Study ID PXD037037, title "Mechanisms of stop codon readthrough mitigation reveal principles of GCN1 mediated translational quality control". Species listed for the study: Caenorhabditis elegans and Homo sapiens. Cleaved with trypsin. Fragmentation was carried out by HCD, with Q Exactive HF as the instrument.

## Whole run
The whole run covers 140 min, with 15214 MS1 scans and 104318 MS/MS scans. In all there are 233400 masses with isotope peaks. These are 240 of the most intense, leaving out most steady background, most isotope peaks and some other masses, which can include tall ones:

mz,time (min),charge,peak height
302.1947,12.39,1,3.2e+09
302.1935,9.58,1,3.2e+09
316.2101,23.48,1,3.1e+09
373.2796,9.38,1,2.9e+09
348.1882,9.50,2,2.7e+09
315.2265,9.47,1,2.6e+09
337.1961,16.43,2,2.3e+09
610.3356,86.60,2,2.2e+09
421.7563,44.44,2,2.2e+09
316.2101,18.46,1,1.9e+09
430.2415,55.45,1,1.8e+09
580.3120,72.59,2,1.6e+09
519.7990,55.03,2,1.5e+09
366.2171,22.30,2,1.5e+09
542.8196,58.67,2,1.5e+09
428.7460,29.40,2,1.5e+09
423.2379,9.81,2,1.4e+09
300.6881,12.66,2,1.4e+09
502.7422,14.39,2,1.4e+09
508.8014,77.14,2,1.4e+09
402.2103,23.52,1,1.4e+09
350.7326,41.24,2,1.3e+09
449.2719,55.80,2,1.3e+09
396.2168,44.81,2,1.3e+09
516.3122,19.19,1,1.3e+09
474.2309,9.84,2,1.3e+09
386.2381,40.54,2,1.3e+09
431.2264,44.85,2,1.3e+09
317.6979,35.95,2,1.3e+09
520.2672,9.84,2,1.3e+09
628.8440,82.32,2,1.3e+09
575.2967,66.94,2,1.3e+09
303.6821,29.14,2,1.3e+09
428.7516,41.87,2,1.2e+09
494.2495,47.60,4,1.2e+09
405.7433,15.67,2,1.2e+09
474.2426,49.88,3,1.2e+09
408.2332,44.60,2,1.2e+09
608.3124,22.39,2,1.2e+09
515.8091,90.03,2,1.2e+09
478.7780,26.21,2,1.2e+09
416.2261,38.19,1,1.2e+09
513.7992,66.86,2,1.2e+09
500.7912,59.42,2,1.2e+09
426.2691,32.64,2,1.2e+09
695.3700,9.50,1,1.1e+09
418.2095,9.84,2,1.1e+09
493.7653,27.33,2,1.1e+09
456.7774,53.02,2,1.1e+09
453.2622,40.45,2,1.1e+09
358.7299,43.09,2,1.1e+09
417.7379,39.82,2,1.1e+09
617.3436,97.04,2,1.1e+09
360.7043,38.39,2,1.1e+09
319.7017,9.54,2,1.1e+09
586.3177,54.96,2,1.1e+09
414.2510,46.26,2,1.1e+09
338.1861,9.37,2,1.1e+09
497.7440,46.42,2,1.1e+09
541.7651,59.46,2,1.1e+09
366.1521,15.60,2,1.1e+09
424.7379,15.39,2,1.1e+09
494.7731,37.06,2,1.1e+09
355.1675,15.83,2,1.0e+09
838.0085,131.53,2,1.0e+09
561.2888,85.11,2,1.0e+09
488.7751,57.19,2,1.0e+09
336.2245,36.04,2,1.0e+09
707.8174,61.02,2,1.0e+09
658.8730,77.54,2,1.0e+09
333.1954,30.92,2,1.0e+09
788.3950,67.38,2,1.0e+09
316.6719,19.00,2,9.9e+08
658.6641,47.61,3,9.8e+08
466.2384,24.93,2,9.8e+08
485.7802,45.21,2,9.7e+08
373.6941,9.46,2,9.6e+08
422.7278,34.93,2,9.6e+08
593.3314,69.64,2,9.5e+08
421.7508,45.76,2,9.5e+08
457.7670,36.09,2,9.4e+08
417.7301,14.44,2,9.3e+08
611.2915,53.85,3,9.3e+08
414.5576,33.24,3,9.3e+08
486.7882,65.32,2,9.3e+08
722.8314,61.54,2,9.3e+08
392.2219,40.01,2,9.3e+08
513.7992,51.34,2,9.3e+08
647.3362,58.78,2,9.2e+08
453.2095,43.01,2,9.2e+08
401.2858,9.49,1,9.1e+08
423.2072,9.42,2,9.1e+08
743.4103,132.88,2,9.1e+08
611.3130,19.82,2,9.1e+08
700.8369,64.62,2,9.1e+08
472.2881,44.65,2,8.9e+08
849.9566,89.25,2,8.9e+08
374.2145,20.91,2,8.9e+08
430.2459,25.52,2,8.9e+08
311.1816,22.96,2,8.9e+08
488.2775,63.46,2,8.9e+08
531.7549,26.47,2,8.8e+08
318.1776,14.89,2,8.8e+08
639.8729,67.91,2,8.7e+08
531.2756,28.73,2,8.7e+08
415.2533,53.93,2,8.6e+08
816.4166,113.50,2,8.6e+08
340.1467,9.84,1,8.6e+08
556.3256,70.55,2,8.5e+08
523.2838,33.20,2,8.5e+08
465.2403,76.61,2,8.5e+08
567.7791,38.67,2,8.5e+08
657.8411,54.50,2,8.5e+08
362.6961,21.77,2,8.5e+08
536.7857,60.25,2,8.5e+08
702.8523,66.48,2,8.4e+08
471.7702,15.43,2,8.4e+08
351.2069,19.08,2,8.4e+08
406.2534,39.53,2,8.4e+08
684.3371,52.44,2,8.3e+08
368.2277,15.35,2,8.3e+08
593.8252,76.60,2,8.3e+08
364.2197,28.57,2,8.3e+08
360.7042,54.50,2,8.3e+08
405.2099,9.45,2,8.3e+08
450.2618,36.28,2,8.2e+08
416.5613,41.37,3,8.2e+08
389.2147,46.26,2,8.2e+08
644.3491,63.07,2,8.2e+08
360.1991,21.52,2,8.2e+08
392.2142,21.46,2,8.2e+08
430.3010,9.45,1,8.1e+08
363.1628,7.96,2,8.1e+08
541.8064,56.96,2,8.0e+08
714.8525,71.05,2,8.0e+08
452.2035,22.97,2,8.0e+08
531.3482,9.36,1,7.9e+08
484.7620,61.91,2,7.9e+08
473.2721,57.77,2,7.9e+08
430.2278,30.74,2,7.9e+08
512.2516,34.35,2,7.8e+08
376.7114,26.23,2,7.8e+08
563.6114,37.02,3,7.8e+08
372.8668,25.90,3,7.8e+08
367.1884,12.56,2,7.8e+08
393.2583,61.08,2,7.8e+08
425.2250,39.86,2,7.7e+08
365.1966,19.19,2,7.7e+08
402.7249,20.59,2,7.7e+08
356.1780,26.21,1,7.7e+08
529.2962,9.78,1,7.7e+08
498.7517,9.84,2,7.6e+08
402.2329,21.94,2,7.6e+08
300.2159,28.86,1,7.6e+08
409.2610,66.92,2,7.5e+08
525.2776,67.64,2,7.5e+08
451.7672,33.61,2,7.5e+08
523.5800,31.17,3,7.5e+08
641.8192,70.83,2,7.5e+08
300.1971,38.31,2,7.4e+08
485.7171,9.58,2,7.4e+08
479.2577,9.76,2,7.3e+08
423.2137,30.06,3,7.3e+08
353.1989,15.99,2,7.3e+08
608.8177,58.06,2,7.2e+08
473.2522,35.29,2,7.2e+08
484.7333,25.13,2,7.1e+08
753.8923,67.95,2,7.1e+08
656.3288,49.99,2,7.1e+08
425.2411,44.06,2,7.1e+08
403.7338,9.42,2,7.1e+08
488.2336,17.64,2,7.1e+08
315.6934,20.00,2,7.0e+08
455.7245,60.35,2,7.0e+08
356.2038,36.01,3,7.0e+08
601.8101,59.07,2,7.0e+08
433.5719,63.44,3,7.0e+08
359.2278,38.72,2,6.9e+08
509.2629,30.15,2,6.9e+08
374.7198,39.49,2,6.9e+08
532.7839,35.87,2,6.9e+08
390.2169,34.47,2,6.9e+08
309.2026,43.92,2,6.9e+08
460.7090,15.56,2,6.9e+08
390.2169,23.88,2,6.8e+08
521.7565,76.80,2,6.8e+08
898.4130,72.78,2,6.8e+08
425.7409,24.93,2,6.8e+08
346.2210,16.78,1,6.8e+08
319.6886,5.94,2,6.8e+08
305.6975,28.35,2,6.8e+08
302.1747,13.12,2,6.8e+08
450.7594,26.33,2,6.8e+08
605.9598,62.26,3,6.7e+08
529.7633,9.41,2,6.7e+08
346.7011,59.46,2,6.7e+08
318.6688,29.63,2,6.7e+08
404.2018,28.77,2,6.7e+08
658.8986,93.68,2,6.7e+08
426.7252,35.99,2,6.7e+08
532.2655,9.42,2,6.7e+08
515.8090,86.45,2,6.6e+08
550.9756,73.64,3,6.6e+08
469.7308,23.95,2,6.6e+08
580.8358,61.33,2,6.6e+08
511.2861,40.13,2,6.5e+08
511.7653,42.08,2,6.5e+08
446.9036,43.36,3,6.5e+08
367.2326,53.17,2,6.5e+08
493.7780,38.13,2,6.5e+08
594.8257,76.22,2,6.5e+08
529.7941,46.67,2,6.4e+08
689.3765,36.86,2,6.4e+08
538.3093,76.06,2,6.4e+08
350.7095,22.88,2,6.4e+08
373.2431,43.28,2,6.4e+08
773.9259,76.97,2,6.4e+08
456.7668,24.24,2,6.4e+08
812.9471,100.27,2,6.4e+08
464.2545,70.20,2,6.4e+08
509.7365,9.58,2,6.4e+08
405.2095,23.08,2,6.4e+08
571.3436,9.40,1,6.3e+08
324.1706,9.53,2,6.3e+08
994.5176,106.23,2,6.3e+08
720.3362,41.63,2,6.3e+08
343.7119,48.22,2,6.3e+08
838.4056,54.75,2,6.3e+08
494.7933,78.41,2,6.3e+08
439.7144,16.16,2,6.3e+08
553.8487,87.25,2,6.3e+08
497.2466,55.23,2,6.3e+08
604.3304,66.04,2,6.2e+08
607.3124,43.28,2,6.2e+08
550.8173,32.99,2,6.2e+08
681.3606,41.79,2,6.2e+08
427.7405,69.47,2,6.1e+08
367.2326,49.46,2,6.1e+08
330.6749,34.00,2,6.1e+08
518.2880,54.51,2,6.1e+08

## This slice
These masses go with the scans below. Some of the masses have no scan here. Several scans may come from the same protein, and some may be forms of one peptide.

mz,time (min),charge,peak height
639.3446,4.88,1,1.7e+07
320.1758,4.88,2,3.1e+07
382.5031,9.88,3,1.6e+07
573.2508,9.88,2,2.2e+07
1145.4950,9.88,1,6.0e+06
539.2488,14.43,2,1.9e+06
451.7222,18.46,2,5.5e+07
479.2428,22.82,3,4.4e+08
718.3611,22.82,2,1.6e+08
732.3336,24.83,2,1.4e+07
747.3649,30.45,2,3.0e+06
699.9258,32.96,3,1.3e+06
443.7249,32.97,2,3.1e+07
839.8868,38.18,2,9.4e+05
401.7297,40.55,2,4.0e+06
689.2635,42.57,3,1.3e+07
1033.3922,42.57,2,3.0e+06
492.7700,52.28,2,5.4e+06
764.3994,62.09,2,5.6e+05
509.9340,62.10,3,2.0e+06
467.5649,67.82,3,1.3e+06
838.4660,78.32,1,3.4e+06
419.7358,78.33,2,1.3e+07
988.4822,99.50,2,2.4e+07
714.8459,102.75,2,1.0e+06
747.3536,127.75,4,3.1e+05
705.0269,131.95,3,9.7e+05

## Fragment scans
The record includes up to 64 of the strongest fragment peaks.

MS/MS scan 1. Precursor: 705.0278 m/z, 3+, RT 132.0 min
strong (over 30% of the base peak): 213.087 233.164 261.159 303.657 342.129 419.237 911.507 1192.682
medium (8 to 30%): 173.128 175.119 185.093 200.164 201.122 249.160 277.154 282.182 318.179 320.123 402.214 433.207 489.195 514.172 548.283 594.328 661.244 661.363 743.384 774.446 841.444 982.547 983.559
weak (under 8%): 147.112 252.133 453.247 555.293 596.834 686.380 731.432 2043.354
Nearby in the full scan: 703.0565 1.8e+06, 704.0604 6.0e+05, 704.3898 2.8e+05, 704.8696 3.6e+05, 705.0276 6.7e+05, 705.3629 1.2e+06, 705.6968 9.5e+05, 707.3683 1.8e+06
Candidate peptides:
1. LFGDPDEFPLAHLLEPFR [firm]
Protein: Programmed cell death protein 7 (PDCD7, Q8N8D1, Homo sapiens)
Ions assigned: 175.12 (y1), 419.24 (y3), 548.28 (y4), 661.36 (y5), 774.45 (y6), 911.51 (y7), 982.55 (y8), 1192.68 (y10), 596.83 (y10^2), 261.16 (b2), 318.18 (b3), 433.21 (b4), 402.21 (y3-17), 233.16 (a2), 185.09 (internal DP-28), 213.09 (internal DP), 282.18 (internal PLA), 320.12 (internal FGD), 342.13 (internal PDE), 489.20 (internal PDEF), 983.56 (y8 M+1)

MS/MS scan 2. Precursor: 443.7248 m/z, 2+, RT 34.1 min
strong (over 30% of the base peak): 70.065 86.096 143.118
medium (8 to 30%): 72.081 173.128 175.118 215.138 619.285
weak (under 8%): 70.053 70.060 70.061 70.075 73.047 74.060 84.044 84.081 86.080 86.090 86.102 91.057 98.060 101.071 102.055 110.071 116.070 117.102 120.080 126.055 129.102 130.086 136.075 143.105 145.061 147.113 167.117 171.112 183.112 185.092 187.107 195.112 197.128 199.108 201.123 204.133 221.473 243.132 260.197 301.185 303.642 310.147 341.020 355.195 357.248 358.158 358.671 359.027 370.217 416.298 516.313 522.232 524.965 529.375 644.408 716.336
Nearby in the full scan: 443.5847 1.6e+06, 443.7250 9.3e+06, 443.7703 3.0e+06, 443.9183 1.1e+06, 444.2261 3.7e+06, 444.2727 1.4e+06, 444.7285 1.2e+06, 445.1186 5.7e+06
Candidate peptides:
1. GLPPSMER [good]
Protein: RNA-binding motif protein, X chromosome (RBMX, P38159, Homo sapiens)
Ions assigned: 175.12 (y1), 522.23 (y4), 619.29 (y5), 310.15 (y5^2), 716.34 (y6), 358.67 (y6^2), 171.11 (b2), 143.12 (a2), 167.12 (internal PP-28), 185.09 (internal PS), 195.11 (internal PP), 70.07 (P immonium), 84.04 (E-18 immonium), 86.10 (L/I immonium), 102.06 (E immonium)

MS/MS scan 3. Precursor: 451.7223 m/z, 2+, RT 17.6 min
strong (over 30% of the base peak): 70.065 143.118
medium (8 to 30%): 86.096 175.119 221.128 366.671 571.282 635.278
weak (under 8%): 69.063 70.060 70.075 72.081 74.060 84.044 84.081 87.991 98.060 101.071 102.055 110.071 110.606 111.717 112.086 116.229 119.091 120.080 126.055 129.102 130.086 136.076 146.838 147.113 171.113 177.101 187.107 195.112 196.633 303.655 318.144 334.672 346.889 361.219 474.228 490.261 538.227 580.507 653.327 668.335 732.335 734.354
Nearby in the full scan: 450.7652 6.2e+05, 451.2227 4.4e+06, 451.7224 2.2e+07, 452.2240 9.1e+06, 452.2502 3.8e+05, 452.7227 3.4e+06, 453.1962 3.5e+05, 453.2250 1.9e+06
Compared with scan 2, the neutral mass is about 16.00 Da heavier. Recurring here: that scan's b2 and y1. Moved by the same mass, divided by the ion's charge: that scan's y4 to 538.23, y5 to 635.28, y5^2 to 318.14, y6 to 732.34, y6^2 to 366.67.
Candidate peptides:
1. GLPPSM[+15.9949]ER [good]
Protein: RNA-binding motif protein, X chromosome (RBMX, P38159, Homo sapiens)
Ions assigned: 175.12 (y1), 538.23 (y4), 635.28 (y5), 318.14 (y5^2), 732.34 (y6), 366.67 (y6^2), 171.11 (b2), 474.23 (y4-64), 571.28 (y5-64), 668.34 (y6-64), 334.67 (y6-64^2), 143.12 (a2), 195.11 (internal PP), 70.07 (P immonium), 84.04 (E-18 immonium), 86.10 (L/I immonium), 102.06 (E immonium), 112.09 (R-17 immonium)

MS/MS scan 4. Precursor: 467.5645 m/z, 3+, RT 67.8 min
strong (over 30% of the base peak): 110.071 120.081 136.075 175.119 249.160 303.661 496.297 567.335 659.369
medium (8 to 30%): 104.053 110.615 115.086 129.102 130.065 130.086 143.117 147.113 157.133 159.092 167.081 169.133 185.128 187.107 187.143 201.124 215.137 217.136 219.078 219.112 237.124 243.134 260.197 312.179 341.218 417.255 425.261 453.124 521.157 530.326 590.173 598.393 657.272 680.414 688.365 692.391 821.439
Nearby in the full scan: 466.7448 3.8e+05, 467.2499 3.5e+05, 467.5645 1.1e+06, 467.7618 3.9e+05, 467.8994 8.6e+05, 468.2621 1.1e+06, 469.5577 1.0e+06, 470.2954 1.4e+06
Candidate peptides:
1. M[+15.9949]EEDSLLAALHR [firm]
Protein: NXPE family member 3 (NXPE3, Q969Y0, Homo sapiens)
Ions assigned: 175.12 (y1), 312.18 (y2), 425.26 (y3), 496.30 (y4), 567.34 (y5), 680.41 (y6), 521.16 (b4), 590.17 (b5-18), 657.27 (b6-64), 104.05 (M immonium), 110.07 (H immonium)

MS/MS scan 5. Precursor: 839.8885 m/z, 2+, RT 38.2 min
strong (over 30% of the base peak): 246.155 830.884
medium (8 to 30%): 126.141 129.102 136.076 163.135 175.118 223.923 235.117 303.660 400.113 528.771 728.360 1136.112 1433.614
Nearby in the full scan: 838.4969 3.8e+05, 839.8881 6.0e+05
Candidate peptides:
1. KEQQQQQM[+15.9949]WNSAR selected as M+1 [tentative]
Protein: ELL-associated factor 2 (EAF2, Q96CJ1, Homo sapiens), if the peptide is right
Ions assigned: 175.12 (y1), 246.16 (y2), 830.88 (p-17^2)

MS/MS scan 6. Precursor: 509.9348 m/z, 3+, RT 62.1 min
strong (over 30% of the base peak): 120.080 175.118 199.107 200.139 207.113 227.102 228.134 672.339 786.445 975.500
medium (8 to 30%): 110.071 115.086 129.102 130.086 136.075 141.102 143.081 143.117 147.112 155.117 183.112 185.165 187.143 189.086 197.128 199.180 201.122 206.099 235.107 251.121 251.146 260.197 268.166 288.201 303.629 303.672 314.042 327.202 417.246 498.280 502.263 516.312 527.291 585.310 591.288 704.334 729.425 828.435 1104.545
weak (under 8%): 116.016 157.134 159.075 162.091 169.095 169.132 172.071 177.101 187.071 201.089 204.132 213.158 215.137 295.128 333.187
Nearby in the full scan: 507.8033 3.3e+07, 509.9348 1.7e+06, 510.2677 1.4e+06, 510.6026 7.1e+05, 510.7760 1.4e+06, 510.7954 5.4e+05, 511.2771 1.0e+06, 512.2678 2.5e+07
Candidate peptides:
1. NLVPEFGVSSSHVR [firm]
Protein: CDP-diacylglycerol--glycerol-3-phosphate 3-phosphatidyltransferase, mitochondrial (PGS1, Q32NB8, Homo sapiens)
Ions assigned: 175.12 (y1), 498.28 (y4), 585.31 (y5), 672.34 (y6), 828.44 (y8), 975.50 (y9), 1104.55 (y10), 228.13 (b2), 327.20 (b3), 200.14 (a2), 110.07 (H immonium), 120.08 (F immonium)

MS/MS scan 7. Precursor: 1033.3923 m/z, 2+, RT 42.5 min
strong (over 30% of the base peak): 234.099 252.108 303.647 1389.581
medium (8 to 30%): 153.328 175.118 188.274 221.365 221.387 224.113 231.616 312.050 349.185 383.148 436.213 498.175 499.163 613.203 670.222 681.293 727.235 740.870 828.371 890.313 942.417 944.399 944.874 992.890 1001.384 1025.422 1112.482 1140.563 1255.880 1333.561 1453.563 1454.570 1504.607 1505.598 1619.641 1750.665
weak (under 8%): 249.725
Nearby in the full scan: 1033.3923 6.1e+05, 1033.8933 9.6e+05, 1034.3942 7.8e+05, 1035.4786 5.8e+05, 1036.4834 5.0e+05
Candidate peptides:
1. GGHMDDGGYSM[+15.9949]NFNMSSSR [firm]
Protein: RNA-binding motif protein, X chromosome (RBMX, P38159, Homo sapiens) (or a close relative)
Ions assigned: 175.12 (y1), 349.19 (y3), 436.21 (y4), 681.29 (y6), 828.37 (y7), 942.42 (y8), 1453.56 (y13), 252.11 (b3), 383.15 (b4), 498.18 (b5), 613.20 (b6), 670.22 (b7), 727.24 (b8), 890.31 (b9), 1389.58 (y13-64), 1504.61 (y14-64), 1619.64 (y15-64), 1750.67 (y16-64), 234.10 (b3-18), 224.11 (a3), 1001.38 (p-64^2), 1454.57 (y13 M+1), 1505.60 (y14-64 M+1)

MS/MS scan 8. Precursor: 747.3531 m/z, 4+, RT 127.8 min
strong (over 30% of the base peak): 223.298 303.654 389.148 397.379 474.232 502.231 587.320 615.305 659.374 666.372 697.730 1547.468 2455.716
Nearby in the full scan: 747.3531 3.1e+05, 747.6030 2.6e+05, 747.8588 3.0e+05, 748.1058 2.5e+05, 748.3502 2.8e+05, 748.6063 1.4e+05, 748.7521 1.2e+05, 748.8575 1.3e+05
Candidate peptides: unassigned

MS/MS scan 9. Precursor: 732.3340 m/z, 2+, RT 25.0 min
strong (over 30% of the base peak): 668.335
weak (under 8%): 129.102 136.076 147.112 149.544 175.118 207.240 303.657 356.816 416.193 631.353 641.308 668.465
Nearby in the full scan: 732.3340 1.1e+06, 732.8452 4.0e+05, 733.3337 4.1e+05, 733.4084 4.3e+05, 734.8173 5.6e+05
Candidate peptides: none found

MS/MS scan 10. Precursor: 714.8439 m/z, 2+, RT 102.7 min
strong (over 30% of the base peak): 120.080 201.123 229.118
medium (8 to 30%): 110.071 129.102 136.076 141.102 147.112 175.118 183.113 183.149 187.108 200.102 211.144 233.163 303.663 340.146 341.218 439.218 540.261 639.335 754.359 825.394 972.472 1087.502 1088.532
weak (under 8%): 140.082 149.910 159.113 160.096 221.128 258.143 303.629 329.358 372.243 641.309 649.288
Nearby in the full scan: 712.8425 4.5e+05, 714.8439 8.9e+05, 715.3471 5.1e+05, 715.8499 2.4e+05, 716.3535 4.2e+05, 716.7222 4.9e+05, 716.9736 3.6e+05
Candidate peptides:
1. DLLDFADVTYEK [firm]
Protein: Dermatan-sulfate epimerase (DSE, Q9UL01, Homo sapiens)
Ions assigned: 147.11 (y1), 439.22 (y3), 540.26 (y4), 639.34 (y5), 754.36 (y6), 825.39 (y7), 972.47 (y8), 1087.50 (y9), 229.12 (b2), 129.10 (y1-18), 258.14 (y2-18), 201.12 (a2), 120.08 (F immonium), 136.08 (Y immonium)

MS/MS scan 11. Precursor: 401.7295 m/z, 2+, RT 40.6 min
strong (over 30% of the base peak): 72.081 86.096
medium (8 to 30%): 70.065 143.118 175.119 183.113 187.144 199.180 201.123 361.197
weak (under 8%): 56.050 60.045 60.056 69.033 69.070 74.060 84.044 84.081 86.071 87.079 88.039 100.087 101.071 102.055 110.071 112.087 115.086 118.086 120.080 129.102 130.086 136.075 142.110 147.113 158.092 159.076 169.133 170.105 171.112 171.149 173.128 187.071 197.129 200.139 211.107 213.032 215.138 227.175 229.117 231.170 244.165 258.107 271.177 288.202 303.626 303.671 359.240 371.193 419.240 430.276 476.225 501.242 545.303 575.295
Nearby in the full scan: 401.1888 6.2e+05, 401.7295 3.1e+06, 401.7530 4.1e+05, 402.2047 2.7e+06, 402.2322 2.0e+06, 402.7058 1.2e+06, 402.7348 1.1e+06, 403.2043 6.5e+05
Candidate peptides:
1. RTDAAIR [fair]
Protein: Rootletin-like coiled-coil domain-containing protein (lfi-1, A0A5E4LWV7, Caenorhabditis elegans), if the peptide is right
Ions assigned: 175.12 (y1), 288.20 (y2), 359.24 (y3), 430.28 (y4), 545.30 (y5), 158.09 (y1-17), 271.18 (y2-17), 258.11 (internal DAA), 371.19 (internal DAAI), 74.06 (T immonium), 86.10 (L/I immonium), 88.04 (D immonium), 112.09 (R-17 immonium)

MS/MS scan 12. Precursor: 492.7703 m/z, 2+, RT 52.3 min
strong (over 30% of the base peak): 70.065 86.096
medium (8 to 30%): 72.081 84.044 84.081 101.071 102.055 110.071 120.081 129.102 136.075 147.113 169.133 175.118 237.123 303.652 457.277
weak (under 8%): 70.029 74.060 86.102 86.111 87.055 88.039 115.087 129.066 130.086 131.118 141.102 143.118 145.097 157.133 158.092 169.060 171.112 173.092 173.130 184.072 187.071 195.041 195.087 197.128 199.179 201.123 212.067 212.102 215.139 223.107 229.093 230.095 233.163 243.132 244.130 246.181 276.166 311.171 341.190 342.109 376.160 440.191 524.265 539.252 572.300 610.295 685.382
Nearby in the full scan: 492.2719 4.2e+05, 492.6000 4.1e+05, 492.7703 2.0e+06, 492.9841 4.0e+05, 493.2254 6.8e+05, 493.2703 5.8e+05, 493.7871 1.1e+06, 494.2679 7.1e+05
Candidate peptides:
1. EGLLDPNVK [firm]
Protein: ERI1 exoribonuclease 3 (ERI3, O43414, Homo sapiens)
Ions assigned: 147.11 (y1), 246.18 (y2), 457.28 (y4), 572.30 (y5), 685.38 (y6), 187.07 (b2), 129.10 (y1-18), 130.09 (y1-17), 169.06 (b2-18), 102.06 (a1), 143.12 (internal GL-28), 171.11 (internal GL), 212.10 (internal PN), 311.17 (internal PNV), 70.07 (P immonium), 72.08 (V immonium), 84.04 (E-18 immonium), 84.08 (K-17 immonium), 86.10 (L/I immonium), 87.06 (N immonium), 88.04 (D immonium)

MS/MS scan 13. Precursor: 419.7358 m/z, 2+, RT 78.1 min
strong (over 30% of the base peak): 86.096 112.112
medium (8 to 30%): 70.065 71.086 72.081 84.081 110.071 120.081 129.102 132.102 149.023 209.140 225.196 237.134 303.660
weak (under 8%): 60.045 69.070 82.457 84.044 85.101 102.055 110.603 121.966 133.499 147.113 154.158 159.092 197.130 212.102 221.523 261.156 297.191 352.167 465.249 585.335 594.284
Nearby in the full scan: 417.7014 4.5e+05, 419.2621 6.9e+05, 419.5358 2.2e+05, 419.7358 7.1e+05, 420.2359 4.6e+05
Candidate peptides:
1. HVDLEIL [good]
Protein: Proton-coupled zinc antiporter SLC30A9, mitochondrial (SLC30A9, Q6PML9, Homo sapiens)
Ions assigned: 132.10 (y1), 237.13 (b2), 352.17 (b3), 465.25 (b4), 594.28 (b5), 209.14 (a2), 72.08 (V immonium), 84.04 (E-18 immonium), 86.10 (L/I immonium), 102.06 (E immonium), 110.07 (H immonium)

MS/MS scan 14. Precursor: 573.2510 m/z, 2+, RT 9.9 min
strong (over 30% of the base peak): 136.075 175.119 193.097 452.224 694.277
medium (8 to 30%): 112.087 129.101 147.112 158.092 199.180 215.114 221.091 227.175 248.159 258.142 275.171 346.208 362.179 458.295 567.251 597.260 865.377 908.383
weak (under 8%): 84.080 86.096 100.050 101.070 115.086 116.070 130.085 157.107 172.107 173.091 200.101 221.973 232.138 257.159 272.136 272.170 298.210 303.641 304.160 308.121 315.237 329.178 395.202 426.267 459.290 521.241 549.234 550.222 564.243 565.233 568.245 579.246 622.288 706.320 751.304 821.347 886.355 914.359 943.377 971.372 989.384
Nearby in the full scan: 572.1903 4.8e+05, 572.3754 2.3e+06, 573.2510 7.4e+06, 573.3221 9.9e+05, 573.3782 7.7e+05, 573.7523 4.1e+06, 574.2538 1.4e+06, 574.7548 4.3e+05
Candidate peptides:
1. GYSDRDGYGR [firm]
Protein: RNA-binding motif protein, X chromosome (RBMX, P38159, Homo sapiens)
Ions assigned: 175.12 (y1), 232.14 (y2), 395.20 (y3), 452.22 (y4), 567.25 (y5), 362.18 (y6^2), 221.09 (b2), 308.12 (b3), 579.25 (b5), 694.28 (b6), 751.30 (b7), 914.36 (b8), 157.11 (y1-18), 158.09 (y1-17), 215.11 (y2-17), 549.23 (y5-18), 550.22 (y5-17), 706.32 (y6-17), 821.35 (y7-17), 908.38 (y8-17), 193.10 (a2), 564.24 (p-18^2), 272.14 (internal DR), 112.09 (R-17 immonium), 136.08 (Y immonium)

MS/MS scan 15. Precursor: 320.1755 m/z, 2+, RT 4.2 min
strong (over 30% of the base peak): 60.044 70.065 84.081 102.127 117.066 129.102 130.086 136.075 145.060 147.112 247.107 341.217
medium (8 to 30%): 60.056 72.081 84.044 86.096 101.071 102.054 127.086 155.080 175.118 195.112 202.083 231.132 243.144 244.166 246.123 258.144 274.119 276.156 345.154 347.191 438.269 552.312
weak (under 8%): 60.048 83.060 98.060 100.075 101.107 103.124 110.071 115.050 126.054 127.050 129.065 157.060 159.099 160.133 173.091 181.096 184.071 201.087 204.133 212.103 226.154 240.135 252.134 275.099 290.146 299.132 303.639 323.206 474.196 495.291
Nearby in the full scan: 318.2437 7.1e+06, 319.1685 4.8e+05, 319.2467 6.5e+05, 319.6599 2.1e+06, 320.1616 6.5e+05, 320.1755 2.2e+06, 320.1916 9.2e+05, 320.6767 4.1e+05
Candidate peptides:
1. SGGPPPK [firm]
Protein: RNA-binding motif protein, X chromosome (RBMX, P38159, Homo sapiens) (or a close relative)
Ions assigned: 147.11 (y1), 244.17 (y2), 341.22 (y3), 438.27 (y4), 495.29 (y5), 552.31 (y6), 145.06 (b2), 202.08 (b3), 299.13 (b4), 129.10 (y1-18), 130.09 (y1-17), 226.15 (y2-18), 323.21 (y3-18), 127.05 (b2-18), 184.07 (b3-18), 60.04 (a1), 117.07 (a2), 115.05 (internal GG), 127.09 (internal GP-28), 155.08 (internal GP), 195.11 (internal PP), 212.10 (internal GGP), 252.13 (internal GPP), 70.07 (P immonium), 84.08 (K-17 immonium), 101.11 (K immonium)

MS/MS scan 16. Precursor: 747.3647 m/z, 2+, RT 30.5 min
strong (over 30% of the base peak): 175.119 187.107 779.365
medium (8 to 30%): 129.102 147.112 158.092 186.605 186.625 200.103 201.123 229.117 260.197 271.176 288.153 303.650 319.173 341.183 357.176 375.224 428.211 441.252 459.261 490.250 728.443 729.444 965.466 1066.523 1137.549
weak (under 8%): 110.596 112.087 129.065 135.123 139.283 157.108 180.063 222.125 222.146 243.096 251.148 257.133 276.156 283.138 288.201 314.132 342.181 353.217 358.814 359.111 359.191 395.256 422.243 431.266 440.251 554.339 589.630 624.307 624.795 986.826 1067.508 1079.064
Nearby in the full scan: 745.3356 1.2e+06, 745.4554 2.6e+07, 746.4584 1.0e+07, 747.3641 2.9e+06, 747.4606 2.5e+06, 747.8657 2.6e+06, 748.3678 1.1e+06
Candidate peptides:
1. VEQATK[+58.0055]PSFESGR [fair]
Protein: RNA-binding motif protein, X chromosome (RBMX, P38159, Homo sapiens), if the peptide is right
Ions assigned: 175.12 (y1), 319.17 (y3), 779.37 (y7), 965.47 (y8), 1066.52 (y9), 1137.55 (y10), 229.12 (b2), 357.18 (b3), 428.21 (b4), 157.11 (y1-18), 158.09 (y1-17), 624.31 (y11-18^2), 624.80 (y11-17^2), 201.12 (a2), 200.10 (internal QA), 288.15 (internal TK[+58.0055]), 341.18 (internal ATK[+58.0055]-18), 359.19 (internal ATK[+58.0055]), 112.09 (R-17 immonium)

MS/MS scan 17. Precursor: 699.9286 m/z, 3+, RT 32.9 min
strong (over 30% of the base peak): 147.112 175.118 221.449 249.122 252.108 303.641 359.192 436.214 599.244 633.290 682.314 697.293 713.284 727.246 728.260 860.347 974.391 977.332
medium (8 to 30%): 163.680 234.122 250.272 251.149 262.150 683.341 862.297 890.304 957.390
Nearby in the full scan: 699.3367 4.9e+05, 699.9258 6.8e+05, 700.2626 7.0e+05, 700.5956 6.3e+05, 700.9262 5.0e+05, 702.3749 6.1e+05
Compared with scan 7, the neutral mass is about 31.99 Da heavier. Shared peaks include that scan's b3, b8, b9, y1 and y4. Moved by the same mass: that scan's y6 to 713.28, y7 to 860.35, y8 to 974.39.
Candidate peptides:
1. GGHMDDGGYSM[+15.9949]NFNM[+31.9898]SSSR [good]
Protein: RNA-binding motif protein, X chromosome (RBMX, P38159, Homo sapiens) (or a close relative)
Ions assigned: 175.12 (y1), 262.15 (y2), 436.21 (y4), 599.24 (y5), 713.28 (y6), 860.35 (y7), 974.39 (y8), 252.11 (b3), 727.25 (b8), 890.30 (b9), 977.33 (b10)

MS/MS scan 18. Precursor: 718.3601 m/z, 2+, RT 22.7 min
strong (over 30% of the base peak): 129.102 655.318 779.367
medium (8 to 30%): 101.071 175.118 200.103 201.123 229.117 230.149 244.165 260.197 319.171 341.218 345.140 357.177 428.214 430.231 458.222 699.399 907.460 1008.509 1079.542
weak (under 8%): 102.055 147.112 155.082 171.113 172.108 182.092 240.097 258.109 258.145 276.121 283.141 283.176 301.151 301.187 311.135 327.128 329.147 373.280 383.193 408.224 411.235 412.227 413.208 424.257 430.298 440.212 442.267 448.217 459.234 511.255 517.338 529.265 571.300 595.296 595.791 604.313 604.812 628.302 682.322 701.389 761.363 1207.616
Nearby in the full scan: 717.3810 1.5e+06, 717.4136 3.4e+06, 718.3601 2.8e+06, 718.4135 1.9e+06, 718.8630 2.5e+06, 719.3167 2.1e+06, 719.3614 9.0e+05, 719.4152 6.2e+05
Candidate peptides:
1. VEQATKPSFESGR [firm]
Protein: RNA-binding motif protein, X chromosome (RBMX, P38159, Homo sapiens)
Ions assigned: 175.12 (y1), 319.17 (y3), 448.22 (y4), 682.32 (y6), 779.37 (y7), 907.46 (y8), 1008.51 (y9), 1079.54 (y10), 1207.62 (y11), 604.31 (y11^2), 229.12 (b2), 357.18 (b3), 428.21 (b4), 529.27 (b5), 761.36 (y7-18), 595.30 (y11-18^2), 595.79 (y11-17^2), 511.26 (b5-18), 412.23 (b8-18^2), 201.12 (a2), 172.11 (internal QA-28), 200.10 (internal QA), 230.15 (internal TK), 240.10 (internal EQ-18), 258.11 (internal EQ), 283.14 (internal QAT-18), 283.18 (internal ATK-18), 301.15 (internal QAT), 301.19 (internal ATK), 311.14 (internal EQA-18), 329.15 (internal EQA), 101.07 (Q immonium), 102.06 (E immonium), 604.81 (y11^2 M+1)

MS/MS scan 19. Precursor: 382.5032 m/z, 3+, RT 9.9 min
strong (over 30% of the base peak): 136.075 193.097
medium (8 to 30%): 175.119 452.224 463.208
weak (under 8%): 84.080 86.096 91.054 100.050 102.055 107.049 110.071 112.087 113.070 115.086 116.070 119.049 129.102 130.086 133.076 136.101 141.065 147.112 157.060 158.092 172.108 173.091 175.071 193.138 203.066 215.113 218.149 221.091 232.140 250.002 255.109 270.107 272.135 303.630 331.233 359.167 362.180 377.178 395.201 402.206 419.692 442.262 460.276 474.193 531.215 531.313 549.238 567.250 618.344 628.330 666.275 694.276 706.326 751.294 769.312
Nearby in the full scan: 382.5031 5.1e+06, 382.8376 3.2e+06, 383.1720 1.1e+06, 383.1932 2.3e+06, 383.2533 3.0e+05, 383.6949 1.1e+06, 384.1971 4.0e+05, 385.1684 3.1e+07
The same neutral mass as scan 14, in a different charge state and at about the same time. Recurring here: scan 14's b6, b7, y1, y2, y3, y4, y5 and y6^2.
Candidate peptides:
1. GYSDRDGYGR [firm]
Protein: RNA-binding motif protein, X chromosome (RBMX, P38159, Homo sapiens)
Ions assigned: 175.12 (y1), 232.14 (y2), 395.20 (y3), 452.22 (y4), 567.25 (y5), 362.18 (y6^2), 419.69 (y7^2), 463.21 (y8^2), 221.09 (b2), 694.28 (b6), 751.29 (b7), 158.09 (y1-17), 215.11 (y2-17), 549.24 (y5-18), 706.33 (y6-17), 193.10 (a2), 175.07 (internal SD-28), 203.07 (internal SD), 272.14 (internal DR), 359.17 (internal SDR), 474.19 (internal SDRD), 112.09 (R-17 immonium), 136.08 (Y immonium)

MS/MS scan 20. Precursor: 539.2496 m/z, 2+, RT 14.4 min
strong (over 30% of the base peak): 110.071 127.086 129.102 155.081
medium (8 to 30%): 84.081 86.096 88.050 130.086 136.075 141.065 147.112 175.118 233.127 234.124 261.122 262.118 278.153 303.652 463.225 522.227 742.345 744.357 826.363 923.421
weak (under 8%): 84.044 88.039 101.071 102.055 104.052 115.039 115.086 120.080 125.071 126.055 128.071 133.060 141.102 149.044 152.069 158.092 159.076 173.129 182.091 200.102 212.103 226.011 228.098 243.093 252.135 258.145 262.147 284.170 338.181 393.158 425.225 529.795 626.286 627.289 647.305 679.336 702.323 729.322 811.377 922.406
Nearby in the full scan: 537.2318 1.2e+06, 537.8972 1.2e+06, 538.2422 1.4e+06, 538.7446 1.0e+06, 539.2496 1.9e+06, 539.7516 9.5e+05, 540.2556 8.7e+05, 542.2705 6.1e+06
Candidate peptides:
1. GPPP[+15.9949]SYGGSSR [tentative]
Protein: RNA-binding motif protein, X chromosome (RBMX, P38159, Homo sapiens) (or a close relative), if the peptide is right
Ions assigned: 175.12 (y1), 262.15 (y2), 463.23 (y5), 626.29 (y6), 826.36 (y8), 923.42 (y9), 155.08 (b2), 252.14 (b3), 729.32 (b8), 158.09 (y1-17), 234.12 (b3-18), 127.09 (a2), 136.08 (Y immonium)

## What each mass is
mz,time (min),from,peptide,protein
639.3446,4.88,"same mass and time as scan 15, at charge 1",SGGPPPK,RBMX (or a close relative)
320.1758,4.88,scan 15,SGGPPPK,RBMX (or a close relative)
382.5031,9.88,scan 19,GYSDRDGYGR,RBMX
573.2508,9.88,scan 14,GYSDRDGYGR,RBMX
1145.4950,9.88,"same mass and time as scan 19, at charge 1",GYSDRDGYGR,RBMX
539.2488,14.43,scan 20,GPPP[+15.9949]SYGGSSR (uncertain),"RBMX (or a close relative), if the peptide is right"
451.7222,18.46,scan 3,GLPPSM[+15.9949]ER,RBMX
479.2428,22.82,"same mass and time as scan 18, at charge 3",VEQATKPSFESGR,RBMX
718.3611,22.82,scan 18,VEQATKPSFESGR,RBMX
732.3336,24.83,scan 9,unassigned,-
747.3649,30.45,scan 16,VEQATK[+58.0055]PSFESGR (uncertain),"RBMX, if the peptide is right"
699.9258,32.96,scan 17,GGHMDDGGYSM[+15.9949]NFNM[+31.9898]SSSR,RBMX (or a close relative)
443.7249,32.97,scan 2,GLPPSMER,RBMX
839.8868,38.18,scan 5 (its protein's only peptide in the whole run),KEQQQQQM[+15.9949]WNSAR selected as M+1 (uncertain),"EAF2, if the peptide is right (rests on one peptide)"
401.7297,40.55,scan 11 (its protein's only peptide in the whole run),RTDAAIR (uncertain),"lfi-1, if the peptide is right (rests on one peptide)"
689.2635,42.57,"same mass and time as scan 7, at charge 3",GGHMDDGGYSM[+15.9949]NFNMSSSR,RBMX (or a close relative)
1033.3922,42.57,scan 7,GGHMDDGGYSM[+15.9949]NFNMSSSR,RBMX (or a close relative)
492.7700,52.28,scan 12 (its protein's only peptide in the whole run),EGLLDPNVK,ERI3 (rests on one peptide)
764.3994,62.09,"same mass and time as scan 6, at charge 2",NLVPEFGVSSSHVR,PGS1
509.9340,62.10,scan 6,NLVPEFGVSSSHVR,PGS1
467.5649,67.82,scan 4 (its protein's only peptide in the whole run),M[+15.9949]EEDSLLAALHR,NXPE3 (rests on one peptide)
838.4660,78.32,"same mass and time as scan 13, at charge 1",HVDLEIL,SLC30A9
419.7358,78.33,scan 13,HVDLEIL,SLC30A9
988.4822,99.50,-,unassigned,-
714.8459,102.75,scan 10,DLLDFADVTYEK,DSE
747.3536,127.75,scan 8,unassigned,-
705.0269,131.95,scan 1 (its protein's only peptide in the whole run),LFGDPDEFPLAHLLEPFR,PDCD7 (rests on one peptide)

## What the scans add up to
- Scans 2, 3, 7, 14, 15, 17, 18 and 19: 5 peptides of RNA-binding motif protein, X chromosome (RBMX, P38159, Homo sapiens). These scans cover residues 81-93, 126-144, 157-163, 259-268 and 348-355 of its 391 residues. 2 of the peptides could also come from a close relative. Scans 16 and 20 may belong here too.